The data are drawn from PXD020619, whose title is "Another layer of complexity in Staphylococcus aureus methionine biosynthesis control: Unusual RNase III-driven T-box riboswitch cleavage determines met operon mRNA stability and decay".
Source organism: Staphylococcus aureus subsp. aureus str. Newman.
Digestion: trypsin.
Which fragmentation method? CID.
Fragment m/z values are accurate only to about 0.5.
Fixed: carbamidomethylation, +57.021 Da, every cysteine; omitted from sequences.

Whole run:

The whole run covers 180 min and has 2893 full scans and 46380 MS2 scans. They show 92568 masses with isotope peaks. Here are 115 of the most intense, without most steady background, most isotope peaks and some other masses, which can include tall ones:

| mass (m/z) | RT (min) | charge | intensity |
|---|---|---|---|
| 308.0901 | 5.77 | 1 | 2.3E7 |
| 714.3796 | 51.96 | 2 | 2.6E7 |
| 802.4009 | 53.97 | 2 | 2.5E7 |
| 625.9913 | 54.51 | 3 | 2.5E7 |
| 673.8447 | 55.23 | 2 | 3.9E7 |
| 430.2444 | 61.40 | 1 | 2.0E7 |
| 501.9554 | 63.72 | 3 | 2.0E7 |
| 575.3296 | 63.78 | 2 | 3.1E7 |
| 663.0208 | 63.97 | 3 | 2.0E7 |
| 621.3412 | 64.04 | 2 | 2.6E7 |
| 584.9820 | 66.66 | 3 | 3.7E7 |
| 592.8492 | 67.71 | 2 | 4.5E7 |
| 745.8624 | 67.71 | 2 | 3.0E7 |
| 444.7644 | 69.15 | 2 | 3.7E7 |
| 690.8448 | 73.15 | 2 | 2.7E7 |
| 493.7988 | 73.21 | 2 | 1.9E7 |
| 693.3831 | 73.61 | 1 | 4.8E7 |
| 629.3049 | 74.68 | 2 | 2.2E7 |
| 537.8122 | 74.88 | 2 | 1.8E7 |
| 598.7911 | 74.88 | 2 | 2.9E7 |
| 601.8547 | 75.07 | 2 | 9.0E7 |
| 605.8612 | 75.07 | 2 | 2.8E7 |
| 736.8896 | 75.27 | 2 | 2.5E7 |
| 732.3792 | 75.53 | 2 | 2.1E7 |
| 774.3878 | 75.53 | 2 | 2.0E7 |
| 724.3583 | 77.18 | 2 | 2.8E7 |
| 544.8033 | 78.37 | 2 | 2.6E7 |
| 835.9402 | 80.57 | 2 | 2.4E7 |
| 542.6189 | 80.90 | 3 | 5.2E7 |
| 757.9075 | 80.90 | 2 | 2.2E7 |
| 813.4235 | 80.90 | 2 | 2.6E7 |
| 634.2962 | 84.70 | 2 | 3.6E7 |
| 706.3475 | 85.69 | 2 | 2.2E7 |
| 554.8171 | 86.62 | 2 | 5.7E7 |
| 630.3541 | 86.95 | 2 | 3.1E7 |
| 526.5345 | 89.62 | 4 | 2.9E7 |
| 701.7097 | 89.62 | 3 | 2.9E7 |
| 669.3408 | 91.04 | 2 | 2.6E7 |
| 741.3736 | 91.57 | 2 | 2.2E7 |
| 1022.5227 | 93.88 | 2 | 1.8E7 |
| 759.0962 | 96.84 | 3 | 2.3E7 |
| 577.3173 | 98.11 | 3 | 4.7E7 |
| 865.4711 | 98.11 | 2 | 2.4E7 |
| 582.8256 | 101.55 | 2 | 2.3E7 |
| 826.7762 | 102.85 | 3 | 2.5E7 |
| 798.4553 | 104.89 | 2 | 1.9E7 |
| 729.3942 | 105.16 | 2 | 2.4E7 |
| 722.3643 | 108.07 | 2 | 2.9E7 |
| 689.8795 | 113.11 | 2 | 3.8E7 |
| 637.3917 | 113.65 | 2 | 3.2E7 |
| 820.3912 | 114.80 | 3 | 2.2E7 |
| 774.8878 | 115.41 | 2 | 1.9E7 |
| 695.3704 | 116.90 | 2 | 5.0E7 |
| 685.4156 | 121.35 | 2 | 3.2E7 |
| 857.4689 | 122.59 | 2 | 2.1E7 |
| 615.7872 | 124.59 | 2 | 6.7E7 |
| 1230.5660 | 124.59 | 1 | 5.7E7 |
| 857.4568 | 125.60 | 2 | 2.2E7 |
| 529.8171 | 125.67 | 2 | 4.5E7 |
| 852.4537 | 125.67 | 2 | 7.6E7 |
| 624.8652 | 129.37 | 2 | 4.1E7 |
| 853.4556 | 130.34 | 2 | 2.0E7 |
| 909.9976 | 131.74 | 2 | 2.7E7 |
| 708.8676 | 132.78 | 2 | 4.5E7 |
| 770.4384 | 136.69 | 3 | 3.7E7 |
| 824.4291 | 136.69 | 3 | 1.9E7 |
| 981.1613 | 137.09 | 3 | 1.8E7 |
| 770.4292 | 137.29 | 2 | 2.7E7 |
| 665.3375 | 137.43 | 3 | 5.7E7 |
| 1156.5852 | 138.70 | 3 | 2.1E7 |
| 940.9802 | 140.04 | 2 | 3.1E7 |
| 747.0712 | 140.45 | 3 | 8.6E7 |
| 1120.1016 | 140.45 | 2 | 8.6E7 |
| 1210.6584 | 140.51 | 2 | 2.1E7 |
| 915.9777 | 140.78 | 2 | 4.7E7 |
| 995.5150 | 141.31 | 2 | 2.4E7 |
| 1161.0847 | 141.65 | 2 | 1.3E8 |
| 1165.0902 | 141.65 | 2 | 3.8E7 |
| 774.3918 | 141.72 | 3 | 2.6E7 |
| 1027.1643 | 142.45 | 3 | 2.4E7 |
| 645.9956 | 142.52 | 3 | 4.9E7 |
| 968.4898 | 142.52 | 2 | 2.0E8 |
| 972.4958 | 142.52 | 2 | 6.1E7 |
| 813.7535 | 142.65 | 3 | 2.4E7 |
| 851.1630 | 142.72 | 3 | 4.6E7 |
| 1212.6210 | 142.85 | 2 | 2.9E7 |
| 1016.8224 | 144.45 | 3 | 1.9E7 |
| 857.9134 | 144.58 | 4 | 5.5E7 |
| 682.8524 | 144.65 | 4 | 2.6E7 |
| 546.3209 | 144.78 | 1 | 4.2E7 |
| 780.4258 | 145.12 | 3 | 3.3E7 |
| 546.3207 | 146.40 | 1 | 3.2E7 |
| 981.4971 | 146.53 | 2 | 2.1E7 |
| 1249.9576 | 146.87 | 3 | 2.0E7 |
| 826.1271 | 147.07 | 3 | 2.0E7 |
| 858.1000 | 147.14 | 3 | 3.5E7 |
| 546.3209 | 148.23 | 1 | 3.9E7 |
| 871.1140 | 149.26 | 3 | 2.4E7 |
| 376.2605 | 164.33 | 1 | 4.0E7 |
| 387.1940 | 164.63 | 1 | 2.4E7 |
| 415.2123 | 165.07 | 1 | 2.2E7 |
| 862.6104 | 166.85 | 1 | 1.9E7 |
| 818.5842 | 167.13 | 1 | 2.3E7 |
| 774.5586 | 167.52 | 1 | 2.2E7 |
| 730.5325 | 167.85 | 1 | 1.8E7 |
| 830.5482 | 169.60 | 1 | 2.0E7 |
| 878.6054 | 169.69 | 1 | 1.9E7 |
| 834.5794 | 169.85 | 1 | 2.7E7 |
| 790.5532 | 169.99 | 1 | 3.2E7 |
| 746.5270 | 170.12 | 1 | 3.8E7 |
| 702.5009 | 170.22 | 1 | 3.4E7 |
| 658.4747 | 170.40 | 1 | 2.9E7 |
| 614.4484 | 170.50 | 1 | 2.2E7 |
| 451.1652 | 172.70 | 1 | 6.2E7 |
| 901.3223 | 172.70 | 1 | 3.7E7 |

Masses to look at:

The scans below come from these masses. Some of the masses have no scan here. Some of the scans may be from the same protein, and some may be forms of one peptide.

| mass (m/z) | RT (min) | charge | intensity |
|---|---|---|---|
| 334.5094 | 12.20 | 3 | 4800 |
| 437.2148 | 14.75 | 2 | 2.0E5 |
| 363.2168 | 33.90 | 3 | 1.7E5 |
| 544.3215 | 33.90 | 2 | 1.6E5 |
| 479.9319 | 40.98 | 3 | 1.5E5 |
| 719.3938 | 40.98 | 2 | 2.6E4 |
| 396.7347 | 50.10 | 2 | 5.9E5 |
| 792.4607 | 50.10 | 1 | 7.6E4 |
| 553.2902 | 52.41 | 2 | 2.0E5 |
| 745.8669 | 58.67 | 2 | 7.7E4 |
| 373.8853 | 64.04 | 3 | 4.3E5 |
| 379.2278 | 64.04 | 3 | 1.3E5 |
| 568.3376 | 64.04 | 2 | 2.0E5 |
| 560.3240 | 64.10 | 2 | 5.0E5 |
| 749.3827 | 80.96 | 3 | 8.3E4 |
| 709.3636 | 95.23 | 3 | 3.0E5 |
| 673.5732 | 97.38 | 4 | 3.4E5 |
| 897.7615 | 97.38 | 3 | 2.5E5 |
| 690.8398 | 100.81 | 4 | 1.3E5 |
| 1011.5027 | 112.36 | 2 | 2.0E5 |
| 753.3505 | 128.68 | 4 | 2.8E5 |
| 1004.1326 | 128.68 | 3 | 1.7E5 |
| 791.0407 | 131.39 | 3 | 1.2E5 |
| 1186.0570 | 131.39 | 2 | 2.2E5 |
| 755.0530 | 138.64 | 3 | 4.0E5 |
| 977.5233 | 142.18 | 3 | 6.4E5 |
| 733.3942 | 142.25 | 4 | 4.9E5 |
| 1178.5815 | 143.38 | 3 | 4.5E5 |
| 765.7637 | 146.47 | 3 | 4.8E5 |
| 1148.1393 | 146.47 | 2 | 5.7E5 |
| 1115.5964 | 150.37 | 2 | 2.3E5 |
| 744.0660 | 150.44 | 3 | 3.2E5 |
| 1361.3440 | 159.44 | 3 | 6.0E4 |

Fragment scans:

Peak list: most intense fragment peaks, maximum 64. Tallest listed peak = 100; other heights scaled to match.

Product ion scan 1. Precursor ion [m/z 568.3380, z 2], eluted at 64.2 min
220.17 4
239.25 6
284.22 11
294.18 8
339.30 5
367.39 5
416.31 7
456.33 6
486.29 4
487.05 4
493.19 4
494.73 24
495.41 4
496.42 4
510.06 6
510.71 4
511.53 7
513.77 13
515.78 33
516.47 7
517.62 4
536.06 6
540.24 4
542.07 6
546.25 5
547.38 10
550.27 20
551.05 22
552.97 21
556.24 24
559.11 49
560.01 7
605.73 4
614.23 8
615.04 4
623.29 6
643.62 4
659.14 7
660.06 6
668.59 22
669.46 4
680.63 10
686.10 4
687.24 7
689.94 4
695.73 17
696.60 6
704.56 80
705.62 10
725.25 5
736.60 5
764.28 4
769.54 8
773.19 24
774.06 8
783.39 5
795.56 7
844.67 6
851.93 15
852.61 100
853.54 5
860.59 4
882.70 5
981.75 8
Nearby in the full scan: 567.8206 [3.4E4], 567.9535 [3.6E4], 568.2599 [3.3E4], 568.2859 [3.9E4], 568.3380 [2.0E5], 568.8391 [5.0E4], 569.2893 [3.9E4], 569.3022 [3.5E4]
Interpreted peaks: b2 284.22, y3 367.39, b4 456.33, precursor-H2O^2 559.11, y6 680.63, b7 769.54, y7 795.56, y8 852.61, y8 isotope 853.54, b8 882.70, b9 981.75
Candidate sequences: {"FK(+8)GDLAEIVK(+8)": "confident, 99%"}

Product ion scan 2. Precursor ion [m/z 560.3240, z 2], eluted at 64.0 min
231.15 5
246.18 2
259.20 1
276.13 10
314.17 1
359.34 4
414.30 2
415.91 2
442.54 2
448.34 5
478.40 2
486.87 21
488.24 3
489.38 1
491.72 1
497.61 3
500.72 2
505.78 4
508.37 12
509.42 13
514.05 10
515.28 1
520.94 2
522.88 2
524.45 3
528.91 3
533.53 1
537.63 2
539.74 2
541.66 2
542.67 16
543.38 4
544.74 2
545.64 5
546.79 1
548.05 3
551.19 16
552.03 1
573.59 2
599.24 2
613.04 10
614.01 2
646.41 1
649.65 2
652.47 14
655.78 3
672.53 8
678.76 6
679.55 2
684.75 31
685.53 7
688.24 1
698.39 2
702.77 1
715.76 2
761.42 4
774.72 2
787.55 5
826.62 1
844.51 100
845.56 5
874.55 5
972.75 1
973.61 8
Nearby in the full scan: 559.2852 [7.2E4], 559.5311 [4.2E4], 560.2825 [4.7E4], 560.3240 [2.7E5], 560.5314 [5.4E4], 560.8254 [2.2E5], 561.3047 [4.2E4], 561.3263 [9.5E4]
Interpreted peaks: y2 246.18, b2 276.13, y3 359.34, b4 448.34, y9^2 486.87, y4 488.24, b5-H2O 543.38, precursor-H2O^2 551.19, y6 672.53, b7 761.42, y7 787.55, y8 844.51, y8 isotope 845.56, b8 874.55, b9 973.61
Candidate sequences: {"FKGDLAEIVK": "confident, 99%"}

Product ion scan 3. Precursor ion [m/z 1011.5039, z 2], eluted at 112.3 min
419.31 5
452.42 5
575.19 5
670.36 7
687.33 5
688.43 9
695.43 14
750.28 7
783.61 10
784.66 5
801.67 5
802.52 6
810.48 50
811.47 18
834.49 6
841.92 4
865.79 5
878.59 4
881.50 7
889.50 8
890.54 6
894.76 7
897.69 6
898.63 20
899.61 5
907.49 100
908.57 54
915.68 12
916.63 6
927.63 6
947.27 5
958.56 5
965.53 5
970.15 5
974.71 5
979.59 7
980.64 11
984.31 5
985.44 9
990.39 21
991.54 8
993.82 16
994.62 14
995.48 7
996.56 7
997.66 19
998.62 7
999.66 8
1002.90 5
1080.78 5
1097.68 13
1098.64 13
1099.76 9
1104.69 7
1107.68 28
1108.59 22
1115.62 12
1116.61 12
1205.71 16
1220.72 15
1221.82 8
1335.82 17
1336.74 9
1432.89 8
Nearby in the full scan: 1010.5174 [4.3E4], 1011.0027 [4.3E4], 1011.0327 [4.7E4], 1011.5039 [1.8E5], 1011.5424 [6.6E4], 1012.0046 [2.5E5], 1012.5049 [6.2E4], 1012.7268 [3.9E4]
Interpreted peaks: y3 452.42, b6-NH3 670.36, b6 687.33, y6 695.43, b7 802.52, y7 810.48, y7 isotope 811.47, y8-H2O 889.50, b8-NH3 898.63, b8-NH3 isotope 899.61, y8 907.49, y8 isotope 908.57, b8 915.68, b8 isotope 916.63, b9-NH3 997.66, b9-NH3 isotope 998.62, b10-H2O 1097.68, b10-NH3 1098.64, b10-NH3 isotope 1099.76, y10 1107.68, y10 isotope 1108.59, b10 1115.62, y11 1220.72, y11 isotope 1221.82, y12 1335.82, y12 isotope 1336.74
Candidate sequences: {"MNTLNLDIVTPN(deam)GSVYNR": "fairly confident, 85%"}

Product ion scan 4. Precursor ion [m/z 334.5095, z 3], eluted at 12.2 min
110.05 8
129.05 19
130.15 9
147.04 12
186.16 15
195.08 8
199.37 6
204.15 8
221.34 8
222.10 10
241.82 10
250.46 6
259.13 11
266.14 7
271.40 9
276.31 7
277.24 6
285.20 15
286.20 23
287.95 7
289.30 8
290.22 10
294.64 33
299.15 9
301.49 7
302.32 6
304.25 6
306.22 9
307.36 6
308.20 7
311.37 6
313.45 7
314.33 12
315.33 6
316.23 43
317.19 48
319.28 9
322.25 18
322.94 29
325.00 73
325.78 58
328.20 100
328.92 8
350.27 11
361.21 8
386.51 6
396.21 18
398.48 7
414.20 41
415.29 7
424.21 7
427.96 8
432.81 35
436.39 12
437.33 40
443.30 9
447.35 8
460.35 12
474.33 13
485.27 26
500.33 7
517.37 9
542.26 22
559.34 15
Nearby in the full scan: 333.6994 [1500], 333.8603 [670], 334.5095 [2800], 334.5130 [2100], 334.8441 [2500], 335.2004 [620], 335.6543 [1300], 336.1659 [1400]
Interpreted peaks: y1 147.04, y5^2 259.13, b2 285.20, y6^2 294.64, b3-H2O 396.21, b3 414.20, b3 isotope 415.29, y8^2 432.81, y4 460.35, b4 485.27, y5-NH3 500.33, y5 517.37, b5 542.26
Candidate sequences: {"HFEAGQGKK": "confident, 99%"}

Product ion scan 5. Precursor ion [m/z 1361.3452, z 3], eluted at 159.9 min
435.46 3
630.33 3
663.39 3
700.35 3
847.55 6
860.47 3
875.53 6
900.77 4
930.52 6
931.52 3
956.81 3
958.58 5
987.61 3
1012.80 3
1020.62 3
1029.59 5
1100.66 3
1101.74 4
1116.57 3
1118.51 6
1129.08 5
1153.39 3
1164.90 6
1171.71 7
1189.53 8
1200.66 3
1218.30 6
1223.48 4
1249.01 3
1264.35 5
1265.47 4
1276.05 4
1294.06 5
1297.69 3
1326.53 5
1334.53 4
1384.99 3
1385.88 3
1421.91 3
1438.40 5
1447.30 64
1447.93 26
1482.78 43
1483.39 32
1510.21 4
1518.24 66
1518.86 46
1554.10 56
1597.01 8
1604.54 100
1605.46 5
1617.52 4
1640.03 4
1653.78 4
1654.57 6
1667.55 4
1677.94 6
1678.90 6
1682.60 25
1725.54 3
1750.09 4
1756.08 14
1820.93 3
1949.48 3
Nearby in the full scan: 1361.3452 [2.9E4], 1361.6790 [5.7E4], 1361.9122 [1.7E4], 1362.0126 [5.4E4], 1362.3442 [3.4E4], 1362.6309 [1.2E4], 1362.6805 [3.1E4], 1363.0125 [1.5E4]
Interpreted peaks: none made
Candidate sequences: no reliable match

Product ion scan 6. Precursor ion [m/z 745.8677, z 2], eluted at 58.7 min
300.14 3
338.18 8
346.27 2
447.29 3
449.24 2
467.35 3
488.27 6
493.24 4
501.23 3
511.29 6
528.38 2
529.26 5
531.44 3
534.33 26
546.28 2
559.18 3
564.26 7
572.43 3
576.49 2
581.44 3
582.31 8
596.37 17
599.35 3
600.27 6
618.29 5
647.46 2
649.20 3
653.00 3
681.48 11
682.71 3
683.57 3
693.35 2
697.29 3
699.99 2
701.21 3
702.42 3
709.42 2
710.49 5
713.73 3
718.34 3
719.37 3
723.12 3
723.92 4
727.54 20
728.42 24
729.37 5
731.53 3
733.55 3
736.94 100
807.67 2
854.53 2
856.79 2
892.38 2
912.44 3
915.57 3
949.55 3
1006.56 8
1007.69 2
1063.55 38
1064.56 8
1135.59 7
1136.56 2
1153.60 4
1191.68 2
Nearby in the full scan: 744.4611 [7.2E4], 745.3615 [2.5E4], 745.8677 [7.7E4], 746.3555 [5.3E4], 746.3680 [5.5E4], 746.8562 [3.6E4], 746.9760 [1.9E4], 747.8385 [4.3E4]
Interpreted peaks: b3 300.14, y2 338.18, y3-H2O 449.24, b7-H2O 581.44, b7-NH3 582.31, y10^2 596.37, b7 599.35, y12^2 681.48, y5 729.37, precursor-H2O^2 736.94, y6 892.38, y7 949.55, y9 1063.55, y9 isotope 1064.56, b11-H2O 1135.59, b11 1153.60, y10 1191.68
Candidate sequences: {"EGLKGGGYYVEYR": "confident, 99%"}

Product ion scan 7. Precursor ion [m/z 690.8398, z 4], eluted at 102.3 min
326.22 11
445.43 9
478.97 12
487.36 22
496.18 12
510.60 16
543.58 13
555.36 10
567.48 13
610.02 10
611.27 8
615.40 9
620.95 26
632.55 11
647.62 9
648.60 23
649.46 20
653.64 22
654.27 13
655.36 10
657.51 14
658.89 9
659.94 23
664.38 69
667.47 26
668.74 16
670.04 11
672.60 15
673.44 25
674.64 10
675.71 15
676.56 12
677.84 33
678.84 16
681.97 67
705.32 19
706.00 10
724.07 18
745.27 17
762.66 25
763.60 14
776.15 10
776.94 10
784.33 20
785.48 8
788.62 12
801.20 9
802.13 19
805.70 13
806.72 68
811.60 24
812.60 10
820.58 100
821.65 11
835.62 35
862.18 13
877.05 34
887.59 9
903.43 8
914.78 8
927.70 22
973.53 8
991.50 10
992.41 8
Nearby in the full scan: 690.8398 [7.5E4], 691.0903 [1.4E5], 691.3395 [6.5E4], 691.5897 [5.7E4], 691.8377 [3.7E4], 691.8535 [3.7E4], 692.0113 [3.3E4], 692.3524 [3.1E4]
Interpreted peaks: y3 326.22, y6 555.36, y13^2 705.32, y8 784.33, y8 isotope 785.48, y15^2 820.58, y23^3 835.62, y16^2 877.05, y17^2 927.70, y18^2 or b9-NH3 991.50
Candidate sequences: {"QQTGLHNQTLDDIYIHVTQGGDVHA": "confident, 99%"}

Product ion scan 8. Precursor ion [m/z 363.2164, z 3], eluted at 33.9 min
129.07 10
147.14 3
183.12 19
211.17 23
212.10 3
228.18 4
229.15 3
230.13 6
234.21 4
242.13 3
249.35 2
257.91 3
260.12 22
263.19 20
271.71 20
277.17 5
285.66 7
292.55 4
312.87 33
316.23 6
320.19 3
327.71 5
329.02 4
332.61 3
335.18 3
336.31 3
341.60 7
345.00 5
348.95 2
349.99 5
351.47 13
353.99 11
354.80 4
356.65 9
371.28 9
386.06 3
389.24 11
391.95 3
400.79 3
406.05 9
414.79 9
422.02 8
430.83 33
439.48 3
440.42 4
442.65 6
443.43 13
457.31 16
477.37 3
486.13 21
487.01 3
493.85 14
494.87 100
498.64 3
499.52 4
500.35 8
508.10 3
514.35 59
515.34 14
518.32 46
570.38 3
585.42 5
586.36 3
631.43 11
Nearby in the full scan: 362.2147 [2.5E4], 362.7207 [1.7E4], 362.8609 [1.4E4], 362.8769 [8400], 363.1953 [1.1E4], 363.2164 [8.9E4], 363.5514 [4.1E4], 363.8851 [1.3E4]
Interpreted peaks: y1-H2O 129.07, y1 147.14, b2-NH3 211.17, b2 228.18, y2 or y4^2 260.12, y5^2 316.23, y3-H2O or y6-H2O^2 371.28, y3 389.24, b7^2 414.79, y7^2 430.83, b4 457.31, y8^2 494.87, y4 518.32, b5 570.38, y5 631.43
Candidate sequences: {"VKTQIEELK": "confident, 99%"}

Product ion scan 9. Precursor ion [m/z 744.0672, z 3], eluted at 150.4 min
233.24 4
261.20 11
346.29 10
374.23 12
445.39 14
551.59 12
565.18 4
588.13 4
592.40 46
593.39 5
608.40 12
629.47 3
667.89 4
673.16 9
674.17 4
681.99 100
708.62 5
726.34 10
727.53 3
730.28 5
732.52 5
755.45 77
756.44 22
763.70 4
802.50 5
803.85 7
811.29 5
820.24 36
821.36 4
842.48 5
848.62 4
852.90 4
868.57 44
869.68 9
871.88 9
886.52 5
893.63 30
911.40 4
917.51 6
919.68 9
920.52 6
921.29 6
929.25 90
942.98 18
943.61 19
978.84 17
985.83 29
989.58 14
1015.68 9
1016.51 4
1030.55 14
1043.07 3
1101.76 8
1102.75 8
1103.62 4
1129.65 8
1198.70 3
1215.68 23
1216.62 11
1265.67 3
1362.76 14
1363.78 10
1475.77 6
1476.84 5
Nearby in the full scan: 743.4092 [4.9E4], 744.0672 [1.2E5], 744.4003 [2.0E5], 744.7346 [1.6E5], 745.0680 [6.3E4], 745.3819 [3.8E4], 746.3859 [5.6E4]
Interpreted peaks: a2 233.24, b2 261.20, y3 346.29, b3 374.23, y4 445.39, b10^2 551.59, y5 592.40, y5 isotope 593.39, b11^2 608.40, b12-H2O^2 673.16, b12^2 681.99, y6 755.45, y6 isotope 756.44, b7 802.50, b14^2 820.24, y7 868.57, y7 isotope 869.68, b15^2 893.63, b8 917.51, y16^2 929.25, b16^2 942.98, b17^2 978.84, y17^2 985.83, y8 1015.68, y8 isotope 1016.51, b9 1030.55, b10 1101.76, y9 1129.65, b11-NH3 1198.70, b11 1215.68, b11 isotope 1216.62, b12 1362.76, b12 isotope 1363.78, b13 1475.77, b13 isotope 1476.84
Candidate sequences: {"FLLPTTEDLANFLYFVAQK": "confident, 99%"}

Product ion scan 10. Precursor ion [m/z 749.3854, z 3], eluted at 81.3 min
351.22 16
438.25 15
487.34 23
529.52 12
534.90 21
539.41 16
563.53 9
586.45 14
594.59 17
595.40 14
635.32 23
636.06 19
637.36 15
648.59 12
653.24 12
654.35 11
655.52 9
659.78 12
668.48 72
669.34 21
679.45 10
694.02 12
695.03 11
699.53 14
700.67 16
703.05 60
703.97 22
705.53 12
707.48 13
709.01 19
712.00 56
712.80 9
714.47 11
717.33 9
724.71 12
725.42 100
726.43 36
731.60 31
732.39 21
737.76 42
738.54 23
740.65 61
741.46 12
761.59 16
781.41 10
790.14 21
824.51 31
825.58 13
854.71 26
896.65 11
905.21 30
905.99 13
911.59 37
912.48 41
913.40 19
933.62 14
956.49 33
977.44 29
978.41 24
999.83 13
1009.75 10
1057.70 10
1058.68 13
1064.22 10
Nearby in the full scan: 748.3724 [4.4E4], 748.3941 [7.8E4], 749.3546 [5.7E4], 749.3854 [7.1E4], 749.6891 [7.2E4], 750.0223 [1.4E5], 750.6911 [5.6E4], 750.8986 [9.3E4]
Interpreted peaks: b4 487.34, b10^2 534.90, b11^2 563.53, b13^2 648.59, b14^2 705.53, y21^3 712.00, b7-H2O 781.41, b8 912.48, b8 isotope 913.40, b19^2 956.49, b20^2 999.83, b21^2 1064.22
Candidate sequences: {"IHHVTNPLGVGGINDATTISET": "fairly confident, 90%"}

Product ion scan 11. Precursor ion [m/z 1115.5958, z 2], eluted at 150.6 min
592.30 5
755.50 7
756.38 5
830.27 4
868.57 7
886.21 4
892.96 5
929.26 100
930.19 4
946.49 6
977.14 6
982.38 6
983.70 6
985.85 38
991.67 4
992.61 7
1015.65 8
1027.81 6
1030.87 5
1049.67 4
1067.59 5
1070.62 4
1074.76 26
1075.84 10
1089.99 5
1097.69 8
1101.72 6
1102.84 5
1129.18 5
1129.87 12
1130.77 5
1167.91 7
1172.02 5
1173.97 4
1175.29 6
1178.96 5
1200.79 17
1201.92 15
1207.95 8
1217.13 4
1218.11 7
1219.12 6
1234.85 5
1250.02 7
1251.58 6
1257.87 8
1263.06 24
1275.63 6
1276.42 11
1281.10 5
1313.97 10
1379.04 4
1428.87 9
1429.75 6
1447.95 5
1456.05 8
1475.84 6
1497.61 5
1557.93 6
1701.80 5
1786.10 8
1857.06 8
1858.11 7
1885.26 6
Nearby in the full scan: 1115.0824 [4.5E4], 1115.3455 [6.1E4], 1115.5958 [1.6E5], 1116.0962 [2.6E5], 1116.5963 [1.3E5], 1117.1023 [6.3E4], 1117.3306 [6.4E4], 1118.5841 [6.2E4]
The same neutral mass as scan 9, at another charge and at about the same time. The peaks in common include that scan's b10, b13, y6, y7, y8, y9, y16^2 and y17^2.
Interpreted peaks: y6 755.50, y7 868.57, y16^2 929.26, y17^2 985.85, y8 1015.65, b10 1101.72, b10 isotope 1102.84, y9 1129.87, y9 isotope 1130.77, y10 1200.79, y10 isotope 1201.92, y11 1313.97, y12 1428.87, y12 isotope 1429.75, a13 1447.95, b13 1475.84, y13 1557.93, b15 1786.10, y16 1857.06, y16 isotope 1858.11
Candidate sequences: {"FLLPTTEDLANFLYFVAQK": "confident, 99%"}

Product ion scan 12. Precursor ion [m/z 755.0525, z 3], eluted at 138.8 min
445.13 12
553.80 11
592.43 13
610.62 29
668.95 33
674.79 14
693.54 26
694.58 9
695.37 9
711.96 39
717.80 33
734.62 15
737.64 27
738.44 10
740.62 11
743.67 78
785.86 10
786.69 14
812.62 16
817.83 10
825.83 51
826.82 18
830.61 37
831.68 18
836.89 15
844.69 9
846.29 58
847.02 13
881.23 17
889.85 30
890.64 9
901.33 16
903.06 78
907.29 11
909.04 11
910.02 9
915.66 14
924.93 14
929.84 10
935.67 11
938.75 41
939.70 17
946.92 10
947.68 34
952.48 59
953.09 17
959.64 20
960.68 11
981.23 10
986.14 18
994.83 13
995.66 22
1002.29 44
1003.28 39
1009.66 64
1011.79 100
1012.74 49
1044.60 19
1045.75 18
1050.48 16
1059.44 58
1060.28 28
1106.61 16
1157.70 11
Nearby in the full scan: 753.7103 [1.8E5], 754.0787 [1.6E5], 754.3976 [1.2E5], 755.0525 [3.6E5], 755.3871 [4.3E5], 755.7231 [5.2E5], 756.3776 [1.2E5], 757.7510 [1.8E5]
Interpreted peaks: y9^2 553.80, y5 592.43, y10^2 610.62, y6 693.54, y6 isotope 694.58, b12^2 or y18^3 717.80, y14^2 825.83, y7 830.61, y7 isotope 831.68, b14^2 836.89, y15^2 889.85, b8 915.66, b16^2 938.75, y8 959.64, y8 isotope 960.68, y17^2 1011.79, b9 1044.60, b18^2 1059.44, y9 1106.61, b10 1157.70
Candidate sequences: {"LQEDKGMIELFEHTFGLQK": "confident, 99%"}

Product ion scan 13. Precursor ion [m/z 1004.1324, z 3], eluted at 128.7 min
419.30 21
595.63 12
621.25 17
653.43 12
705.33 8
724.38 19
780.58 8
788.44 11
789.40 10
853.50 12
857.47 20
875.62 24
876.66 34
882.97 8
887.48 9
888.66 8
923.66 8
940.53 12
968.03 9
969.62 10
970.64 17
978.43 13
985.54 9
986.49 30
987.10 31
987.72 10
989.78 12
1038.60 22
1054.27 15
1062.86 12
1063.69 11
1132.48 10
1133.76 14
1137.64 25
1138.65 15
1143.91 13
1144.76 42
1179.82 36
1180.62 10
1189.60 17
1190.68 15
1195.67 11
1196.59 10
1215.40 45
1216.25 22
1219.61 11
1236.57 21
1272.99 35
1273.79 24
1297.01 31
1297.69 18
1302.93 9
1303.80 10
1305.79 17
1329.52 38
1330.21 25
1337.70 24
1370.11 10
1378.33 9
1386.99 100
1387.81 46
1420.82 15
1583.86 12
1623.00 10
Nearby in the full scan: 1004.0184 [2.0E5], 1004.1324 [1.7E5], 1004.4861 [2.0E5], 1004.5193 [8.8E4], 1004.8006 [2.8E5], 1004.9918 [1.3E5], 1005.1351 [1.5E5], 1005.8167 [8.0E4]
Interpreted peaks: y3 419.30, y5 621.25, b6 653.43, b7 724.38, y13^2 780.58, y7 857.47, b8 887.48, y24^3 970.64, y8 985.54, y17^2 1062.86, y9 1132.48, y19^2 1179.82, y10 1189.60, y10 isotope 1190.68, b20^2 1195.67, y20^2 1215.40, y21^2 1272.99, b22^2 1297.01, y22^2 1329.52, b23^2 1370.11, y23^2 1386.99
Candidate sequences: {"THDLDAAYQCYIEQLGFQHVSDFPR": "confident, 99%"}

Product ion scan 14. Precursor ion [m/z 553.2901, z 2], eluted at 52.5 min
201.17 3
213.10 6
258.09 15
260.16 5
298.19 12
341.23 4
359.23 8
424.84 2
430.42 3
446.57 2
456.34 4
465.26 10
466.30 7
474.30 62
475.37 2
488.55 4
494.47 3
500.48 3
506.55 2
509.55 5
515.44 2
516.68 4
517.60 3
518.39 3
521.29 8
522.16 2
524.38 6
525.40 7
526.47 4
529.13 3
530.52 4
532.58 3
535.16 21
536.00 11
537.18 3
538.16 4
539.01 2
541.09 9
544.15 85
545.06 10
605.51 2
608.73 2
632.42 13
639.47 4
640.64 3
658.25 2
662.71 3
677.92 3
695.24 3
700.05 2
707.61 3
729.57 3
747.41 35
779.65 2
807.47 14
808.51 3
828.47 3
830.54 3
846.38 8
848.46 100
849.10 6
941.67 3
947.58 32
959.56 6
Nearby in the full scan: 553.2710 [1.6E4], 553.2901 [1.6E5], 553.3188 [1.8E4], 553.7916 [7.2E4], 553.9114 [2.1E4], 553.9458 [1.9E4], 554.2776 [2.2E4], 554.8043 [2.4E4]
Interpreted peaks: b3 258.09, y2 260.16, b4-H2O 341.23, b4 359.23, y4 430.42, b5-H2O 456.34, y9-H2O^2 465.26, b5 or y9^2 474.30, precursor-H2O^2 544.15, y6 632.42, b7-H2O 658.25, y7 747.41, b9-H2O 828.47, y8-H2O 830.54, b9 846.38, y8 848.46, y9 947.58, b10 959.56
Candidate sequences: {"SAVTDSDGIIK": "confident, 99%"}

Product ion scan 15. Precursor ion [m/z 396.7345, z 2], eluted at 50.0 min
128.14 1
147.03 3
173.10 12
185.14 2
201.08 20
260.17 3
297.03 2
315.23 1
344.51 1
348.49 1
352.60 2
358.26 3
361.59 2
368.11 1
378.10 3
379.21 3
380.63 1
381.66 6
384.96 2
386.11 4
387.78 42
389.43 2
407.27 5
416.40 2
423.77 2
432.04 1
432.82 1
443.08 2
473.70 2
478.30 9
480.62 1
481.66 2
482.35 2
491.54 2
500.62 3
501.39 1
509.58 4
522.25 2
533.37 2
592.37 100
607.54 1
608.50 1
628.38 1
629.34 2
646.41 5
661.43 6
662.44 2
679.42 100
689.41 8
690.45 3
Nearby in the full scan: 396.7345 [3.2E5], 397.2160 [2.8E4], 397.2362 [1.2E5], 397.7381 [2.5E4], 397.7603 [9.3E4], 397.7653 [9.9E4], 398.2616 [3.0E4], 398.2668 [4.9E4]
Interpreted peaks: y1 147.03, a2 173.10, b2 201.08, y2 260.17, a4 358.26, b4 386.11, precursor-H2O^2 387.78, y3 407.27, y4 478.30, y5 592.37, b6 646.41, y6-H2O 661.43, y6-H2O isotope 662.44, y6 679.42
Candidate sequences: {"ISNAFLK": "confident, 99%"}

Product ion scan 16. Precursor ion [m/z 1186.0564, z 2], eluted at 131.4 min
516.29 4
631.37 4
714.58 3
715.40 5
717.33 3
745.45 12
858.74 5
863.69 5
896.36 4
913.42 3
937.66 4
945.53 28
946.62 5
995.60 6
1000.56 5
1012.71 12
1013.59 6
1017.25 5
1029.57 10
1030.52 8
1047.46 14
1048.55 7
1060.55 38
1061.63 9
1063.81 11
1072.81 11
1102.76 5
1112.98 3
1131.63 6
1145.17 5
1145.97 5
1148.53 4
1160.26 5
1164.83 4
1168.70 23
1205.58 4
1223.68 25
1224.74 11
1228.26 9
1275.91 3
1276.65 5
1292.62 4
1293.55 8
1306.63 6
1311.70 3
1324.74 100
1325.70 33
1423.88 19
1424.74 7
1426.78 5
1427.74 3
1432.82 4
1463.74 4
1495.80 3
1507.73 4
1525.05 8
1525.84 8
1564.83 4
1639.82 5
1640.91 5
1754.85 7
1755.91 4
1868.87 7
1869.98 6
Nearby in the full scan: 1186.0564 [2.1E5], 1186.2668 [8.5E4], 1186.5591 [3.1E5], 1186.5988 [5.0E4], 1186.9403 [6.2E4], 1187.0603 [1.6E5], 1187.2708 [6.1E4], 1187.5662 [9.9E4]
Interpreted peaks: y4 516.29, y5 631.37, b6-NH3 715.40, y6 745.45, y8 945.53, y8 isotope 946.62, b9-H2O 1029.57, b9 1047.46, b9 isotope 1048.55, y9 1060.55, y9 isotope 1061.63, y18-H2O^2 1063.81, y18^2 1072.81, b10-NH3 1131.63, b10 1148.53, y10-H2O 1205.58, y10 1223.68, y10 isotope 1224.74, b11-H2O 1293.55, y11-H2O 1306.63, b11 1311.70, y11 1324.74, y11 isotope 1325.70, y12 1423.88, y12 isotope 1424.74, b12 1426.78, b12 isotope 1427.74, b13-H2O 1495.80, y13-NH3 1507.73, y14 1639.82, y14 isotope 1640.91, y15 1754.85, y15 isotope 1755.91, y16 1868.87, y16 isotope 1869.98
Candidate sequences: {"LNQFNDDTVTYDSLNDLLDR": "confident, 99%"}

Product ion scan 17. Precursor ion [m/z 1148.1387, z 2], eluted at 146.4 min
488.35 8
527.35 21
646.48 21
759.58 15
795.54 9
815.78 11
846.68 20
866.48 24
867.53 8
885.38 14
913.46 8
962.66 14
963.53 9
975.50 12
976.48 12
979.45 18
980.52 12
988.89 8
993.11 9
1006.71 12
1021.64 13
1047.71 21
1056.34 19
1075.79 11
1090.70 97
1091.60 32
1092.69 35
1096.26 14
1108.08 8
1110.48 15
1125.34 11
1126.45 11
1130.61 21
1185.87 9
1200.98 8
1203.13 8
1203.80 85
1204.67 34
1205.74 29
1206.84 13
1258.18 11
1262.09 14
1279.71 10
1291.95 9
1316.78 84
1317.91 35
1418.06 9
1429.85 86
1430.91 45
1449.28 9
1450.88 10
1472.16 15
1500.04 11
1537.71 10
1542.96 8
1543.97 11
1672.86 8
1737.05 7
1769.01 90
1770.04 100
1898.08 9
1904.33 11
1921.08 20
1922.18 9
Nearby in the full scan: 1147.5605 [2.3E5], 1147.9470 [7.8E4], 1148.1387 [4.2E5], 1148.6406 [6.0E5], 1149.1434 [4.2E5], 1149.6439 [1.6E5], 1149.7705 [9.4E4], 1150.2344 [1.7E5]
Interpreted peaks: y4 488.35, b5 527.35, y6 646.48, y7 759.58, y8 846.68, b8 866.48, b8 isotope 867.53, b9-NH3 962.66, b9-NH3 isotope 963.53, y9 975.50, b9 979.45, b9 isotope 980.52, y18^2 1006.71, y19^2 1056.34, y10 1090.70, y10 isotope 1091.60, b10 1092.69, y11 1203.80, y11 isotope 1204.67, y12 1316.78, y12 isotope 1317.91, y13 1429.85, y13 isotope 1430.91, y14 1542.96, b16 1737.05, y16 1769.01, y16 isotope 1770.04, y17 1898.08, b18 1921.08, b18 isotope 1922.18
Candidate sequences: {"AIVNEPEILLLDESLSALDLK": "confident, 99%"}

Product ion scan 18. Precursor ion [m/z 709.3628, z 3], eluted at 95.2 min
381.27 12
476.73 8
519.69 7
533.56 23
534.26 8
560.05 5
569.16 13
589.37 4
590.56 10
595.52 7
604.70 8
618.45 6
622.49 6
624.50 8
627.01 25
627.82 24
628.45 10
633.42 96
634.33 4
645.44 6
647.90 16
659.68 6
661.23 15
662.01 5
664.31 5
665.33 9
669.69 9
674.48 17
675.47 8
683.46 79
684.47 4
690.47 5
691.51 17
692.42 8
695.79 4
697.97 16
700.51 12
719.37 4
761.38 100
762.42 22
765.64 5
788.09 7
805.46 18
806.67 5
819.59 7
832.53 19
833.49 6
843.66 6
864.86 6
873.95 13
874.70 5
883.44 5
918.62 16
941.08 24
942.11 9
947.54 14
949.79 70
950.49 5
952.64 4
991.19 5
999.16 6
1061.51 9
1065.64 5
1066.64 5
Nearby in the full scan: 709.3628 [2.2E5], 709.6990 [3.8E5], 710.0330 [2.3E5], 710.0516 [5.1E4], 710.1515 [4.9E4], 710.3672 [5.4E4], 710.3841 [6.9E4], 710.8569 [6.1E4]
Interpreted peaks: y7^2 381.27, b10^2 533.56, b6-H2O 589.37, b11^2 590.56, y11^2 604.70, y18^3 633.42, b12^2 647.90, b13-H2O^2 674.48, b13^2 683.46, y7 761.38, y7 isotope 762.42, b8 805.46, y8 832.53, y8 isotope 833.49, b17^2 883.44, b9 918.62, y9 947.54, y18^2 949.79, y10 1061.51, b10 1065.64
Candidate sequences: {"DIPGSHVVIFNDAPSDTTIK": "fairly confident, 90%"}

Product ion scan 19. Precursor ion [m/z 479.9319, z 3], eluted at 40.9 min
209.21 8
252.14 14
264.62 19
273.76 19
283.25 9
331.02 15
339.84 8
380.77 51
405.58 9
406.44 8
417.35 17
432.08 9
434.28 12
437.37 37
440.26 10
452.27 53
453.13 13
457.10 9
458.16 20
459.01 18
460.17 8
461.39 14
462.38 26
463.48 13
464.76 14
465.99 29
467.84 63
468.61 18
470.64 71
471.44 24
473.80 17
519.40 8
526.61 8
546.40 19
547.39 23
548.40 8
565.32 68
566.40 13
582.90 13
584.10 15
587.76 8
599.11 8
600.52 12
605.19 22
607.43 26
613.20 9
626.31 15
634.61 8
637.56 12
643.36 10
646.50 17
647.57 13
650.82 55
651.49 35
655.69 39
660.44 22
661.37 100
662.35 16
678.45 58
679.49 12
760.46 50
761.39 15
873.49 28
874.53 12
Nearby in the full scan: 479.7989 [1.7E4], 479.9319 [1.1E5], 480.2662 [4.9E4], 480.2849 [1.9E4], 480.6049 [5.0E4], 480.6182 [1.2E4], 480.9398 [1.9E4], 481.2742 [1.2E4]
Interpreted peaks: y3^2 209.21, b5^2 283.25, b6^2 339.84, y6^2 380.77, y3 417.35, y7^2 437.37, b4 452.27, b4 isotope 453.13, y4 546.40, b5-H2O 547.39, b5-H2O isotope 548.40, b5 565.32, b5 isotope 566.40, y10^2 607.43, b11-H2O^2 637.56, y5-H2O 643.36, b11^2 646.50, y11^2 650.82, b6-H2O 660.44, y5 661.37, y5 isotope 662.35, b6 678.45, b6 isotope 679.49, y6 760.46, y6 isotope 761.39, y7 873.49
Candidate sequences: {"HSNLILVDENRK": "confident, 99%"}

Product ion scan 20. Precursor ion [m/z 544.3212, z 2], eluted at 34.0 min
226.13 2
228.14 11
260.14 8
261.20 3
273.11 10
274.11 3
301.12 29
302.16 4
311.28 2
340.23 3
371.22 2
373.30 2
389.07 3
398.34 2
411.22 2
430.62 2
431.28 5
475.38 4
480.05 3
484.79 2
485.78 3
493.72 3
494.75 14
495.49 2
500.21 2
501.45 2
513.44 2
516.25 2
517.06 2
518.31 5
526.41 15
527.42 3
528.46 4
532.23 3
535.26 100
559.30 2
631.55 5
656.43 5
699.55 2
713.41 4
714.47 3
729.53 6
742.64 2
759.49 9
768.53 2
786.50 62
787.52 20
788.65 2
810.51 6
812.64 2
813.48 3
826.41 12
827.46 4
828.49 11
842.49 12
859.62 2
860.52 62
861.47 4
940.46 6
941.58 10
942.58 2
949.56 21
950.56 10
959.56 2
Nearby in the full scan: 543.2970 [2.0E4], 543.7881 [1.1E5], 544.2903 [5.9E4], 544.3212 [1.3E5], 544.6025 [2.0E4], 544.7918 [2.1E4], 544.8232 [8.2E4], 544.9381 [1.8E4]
The same neutral mass as scan 8, at another charge and at about the same time. Recurring here: that scan's b2, y4, y5 and y8^2.
Interpreted peaks: b2 228.14, y2 260.14, a3 301.12, b3-H2O 311.28, y8^2 494.75, y4 518.31, precursor-H2O^2 535.26, y5 631.55, y6 759.49, b7-H2O 810.51, b7 828.49, y7-H2O 842.49, y7 860.52, y7 isotope 861.47, b8 941.58, b8 isotope 942.58
Candidate sequences: {"VKTQIEELK": "confident, 99%"}

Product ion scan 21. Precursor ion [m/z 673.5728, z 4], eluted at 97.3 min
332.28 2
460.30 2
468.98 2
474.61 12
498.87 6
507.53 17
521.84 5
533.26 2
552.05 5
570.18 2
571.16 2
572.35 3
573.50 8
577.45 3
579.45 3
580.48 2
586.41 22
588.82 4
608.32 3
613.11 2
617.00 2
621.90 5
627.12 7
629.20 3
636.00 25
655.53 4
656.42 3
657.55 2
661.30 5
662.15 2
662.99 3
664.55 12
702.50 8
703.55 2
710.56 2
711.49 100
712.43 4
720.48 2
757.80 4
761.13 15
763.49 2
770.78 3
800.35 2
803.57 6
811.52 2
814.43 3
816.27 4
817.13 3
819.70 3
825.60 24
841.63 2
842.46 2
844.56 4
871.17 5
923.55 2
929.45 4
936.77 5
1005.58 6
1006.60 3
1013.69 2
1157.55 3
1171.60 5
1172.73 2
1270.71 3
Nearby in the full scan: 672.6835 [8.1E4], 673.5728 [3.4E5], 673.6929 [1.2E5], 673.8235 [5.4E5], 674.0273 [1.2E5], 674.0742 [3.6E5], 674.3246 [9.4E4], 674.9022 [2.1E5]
Interpreted peaks: y12^3 474.61, y13^3 507.53, y4 533.26, b10^2 or y5-H2O 586.41, b11^2 636.00, y6 661.30, y6 isotope 662.15, y11^2 662.99, y12-H2O^2 702.50, y12^2 711.49, y13^2 761.13, b7 800.35, y14^2 825.60, b15^2 841.63, b8 929.45, b10 1171.60, b10 isotope 1172.73, b11 1270.71
Candidate sequences: {"IEHDTFGEIEVPADKYWGAQTER": "confident, 99%"}

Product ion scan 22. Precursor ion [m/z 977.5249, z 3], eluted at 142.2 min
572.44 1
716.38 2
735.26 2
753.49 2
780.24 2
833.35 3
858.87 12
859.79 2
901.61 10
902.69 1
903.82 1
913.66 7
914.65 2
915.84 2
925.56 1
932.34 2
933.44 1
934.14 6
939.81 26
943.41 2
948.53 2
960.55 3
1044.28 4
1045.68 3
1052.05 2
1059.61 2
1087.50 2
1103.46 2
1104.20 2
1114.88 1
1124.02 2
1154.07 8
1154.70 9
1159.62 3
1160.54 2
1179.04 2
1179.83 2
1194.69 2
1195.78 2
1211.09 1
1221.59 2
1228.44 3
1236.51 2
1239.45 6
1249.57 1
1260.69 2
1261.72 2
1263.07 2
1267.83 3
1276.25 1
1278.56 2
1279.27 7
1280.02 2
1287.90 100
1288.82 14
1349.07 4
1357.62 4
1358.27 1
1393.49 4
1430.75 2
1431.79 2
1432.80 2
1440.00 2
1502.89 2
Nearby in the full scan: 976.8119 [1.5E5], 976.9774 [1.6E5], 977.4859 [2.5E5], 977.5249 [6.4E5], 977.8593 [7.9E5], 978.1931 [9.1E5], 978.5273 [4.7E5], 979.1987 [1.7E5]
Interpreted peaks: y24^3 858.87, y25^3 901.61, y8 913.66, y8 isotope 914.65, y21^2 1154.07, y10 1159.62, y10 isotope 1160.54, y13 1430.75, y13 isotope 1431.79
Candidate sequences: {"DNKPGITNLISIYAGLTDMPIKDIEAK": "fairly confident, 90%"}

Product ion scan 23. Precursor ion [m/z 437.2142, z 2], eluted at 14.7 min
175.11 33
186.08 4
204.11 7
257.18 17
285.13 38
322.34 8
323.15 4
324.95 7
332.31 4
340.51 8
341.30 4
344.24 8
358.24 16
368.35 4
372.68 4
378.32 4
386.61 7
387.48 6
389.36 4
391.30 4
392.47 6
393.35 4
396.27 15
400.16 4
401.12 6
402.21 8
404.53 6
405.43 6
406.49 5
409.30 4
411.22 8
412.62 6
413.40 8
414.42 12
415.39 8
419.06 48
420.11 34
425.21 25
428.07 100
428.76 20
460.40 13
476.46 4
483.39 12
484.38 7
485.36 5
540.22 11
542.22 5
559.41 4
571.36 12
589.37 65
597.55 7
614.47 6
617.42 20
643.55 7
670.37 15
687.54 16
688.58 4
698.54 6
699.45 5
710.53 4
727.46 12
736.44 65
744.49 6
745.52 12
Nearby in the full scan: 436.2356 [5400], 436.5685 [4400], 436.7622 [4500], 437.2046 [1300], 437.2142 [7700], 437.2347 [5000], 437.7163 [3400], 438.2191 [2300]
Against scan 4, the neutral mass is about 128.09 Da lighter. The peaks in common include scan 4's b2, b3 and b5. Shifted by that mass: that scan's y4 to 332.31 (y3 here), y5 to 389.36 (y4 here).
Interpreted peaks: y2 204.11, a2 257.18, b2 285.13, y3 332.31, y4 389.36, b3-H2O 396.27, b3 414.42, precursor-H2O^2 428.07, y5 460.40, b5 542.22, y6-H2O 571.36, y6 589.37, b6 670.37, b7 727.46, y7 736.44
Candidate sequences: {"HFEAGQGK": "confident, 99%"}

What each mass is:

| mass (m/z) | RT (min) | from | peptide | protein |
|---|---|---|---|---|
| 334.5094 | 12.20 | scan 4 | HFEAGQGKK | Uncharacterized protein (A0A0H3KAQ6) |
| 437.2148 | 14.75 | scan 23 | HFEAGQGK | Uncharacterized protein (A0A0H3KAQ6) |
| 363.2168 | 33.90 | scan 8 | VKTQIEELK | thioredoxin-dependent peroxiredoxin (A0A0H3K9A6) |
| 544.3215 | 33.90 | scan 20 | VKTQIEELK | thioredoxin-dependent peroxiredoxin (A0A0H3K9A6) |
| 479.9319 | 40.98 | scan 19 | HSNLILVDENRK | rqcH |
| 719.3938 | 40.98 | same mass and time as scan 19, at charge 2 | HSNLILVDENRK | rqcH |
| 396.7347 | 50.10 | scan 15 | ISNAFLK | Uncharacterized protein (A0A0H3KFN5) |
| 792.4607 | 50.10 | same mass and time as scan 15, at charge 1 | ISNAFLK | Uncharacterized protein (A0A0H3KFN5) |
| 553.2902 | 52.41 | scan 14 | SAVTDSDGIIK | trpS |
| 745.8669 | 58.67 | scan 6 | EGLKGGGYYVEYR | glpD |
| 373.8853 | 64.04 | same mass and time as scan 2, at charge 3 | FKGDLAEIVK | trpS |
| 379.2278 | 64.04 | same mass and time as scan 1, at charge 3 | FK(+8)GDLAEIVK(+8) | trpS |
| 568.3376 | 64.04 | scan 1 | FK(+8)GDLAEIVK(+8) | trpS |
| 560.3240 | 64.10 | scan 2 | FKGDLAEIVK | trpS |
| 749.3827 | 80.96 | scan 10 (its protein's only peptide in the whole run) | IHHVTNPLGVGGINDATTISET | sbnF (rests on one peptide) |
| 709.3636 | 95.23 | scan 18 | DIPGSHVVIFNDAPSDTTIK | rqcH |
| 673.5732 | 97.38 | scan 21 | IEHDTFGEIEVPADKYWGAQTER | fumC |
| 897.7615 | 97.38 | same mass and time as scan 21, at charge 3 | IEHDTFGEIEVPADKYWGAQTER | fumC |
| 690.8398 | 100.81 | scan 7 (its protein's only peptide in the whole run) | QQTGLHNQTLDDIYIHVTQGGDVHA | Uncharacterized protein (A0A0H3KHA5) (rests on one peptide) |
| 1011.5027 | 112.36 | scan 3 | MNTLNLDIVTPN(deam)GSVYNR | atpC |
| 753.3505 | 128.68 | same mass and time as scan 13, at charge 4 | THDLDAAYQCYIEQLGFQHVSDFPR | Bleomycin resistance protein (A0A0H3KF41) |
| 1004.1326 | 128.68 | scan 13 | THDLDAAYQCYIEQLGFQHVSDFPR | Bleomycin resistance protein (A0A0H3KF41) |
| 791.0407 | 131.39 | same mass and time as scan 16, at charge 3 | LNQFNDDTVTYDSLNDLLDR | rqcH |
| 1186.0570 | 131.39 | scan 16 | LNQFNDDTVTYDSLNDLLDR | rqcH |
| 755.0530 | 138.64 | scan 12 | LQEDKGMIELFEHTFGLQK | Uncharacterized protein (A0A0H3KAQ6) |
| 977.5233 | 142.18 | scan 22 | DNKPGITNLISIYAGLTDMPIKDIEAK | trpS |
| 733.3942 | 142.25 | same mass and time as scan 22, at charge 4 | DNKPGITNLISIYAGLTDMPIKDIEAK | trpS |
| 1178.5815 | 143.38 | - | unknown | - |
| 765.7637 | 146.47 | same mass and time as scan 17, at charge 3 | AIVNEPEILLLDESLSALDLK | potA |
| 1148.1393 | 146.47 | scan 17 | AIVNEPEILLLDESLSALDLK | potA |
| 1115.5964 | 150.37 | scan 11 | FLLPTTEDLANFLYFVAQK | Bleomycin resistance protein (A0A0H3KF41) |
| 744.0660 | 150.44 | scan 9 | FLLPTTEDLANFLYFVAQK | Bleomycin resistance protein (A0A0H3KF41) |
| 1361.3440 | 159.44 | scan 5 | unknown | - |

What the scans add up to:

- Scans 1, 2, 14 and 22: 3 peptides of Tryptophan--tRNA ligase (trpS, P67592). These scans cover residues 220-230, 234-260 and 269-278 of its 329 residues.
- Scans 4, 12 and 23: 3 peptides of Uncharacterized protein (NWMN_2557, A0A0H3KAQ6). These scans cover residues 23-41 and 86-94 of its 119 residues.
- Scans 9, 11 and 13: 2 peptides of Bleomycin resistance protein (NWMN_2420, A0A0H3KF41). These scans cover residues 78-96 and 176-200 of its 268 residues.
- Scans 16, 18 and 19: 3 peptides of Rqc2 homolog RqcH (rqcH, A0A0H3K7Q0). These scans cover residues 125-136, 256-275 and 484-503 of its 565 residues.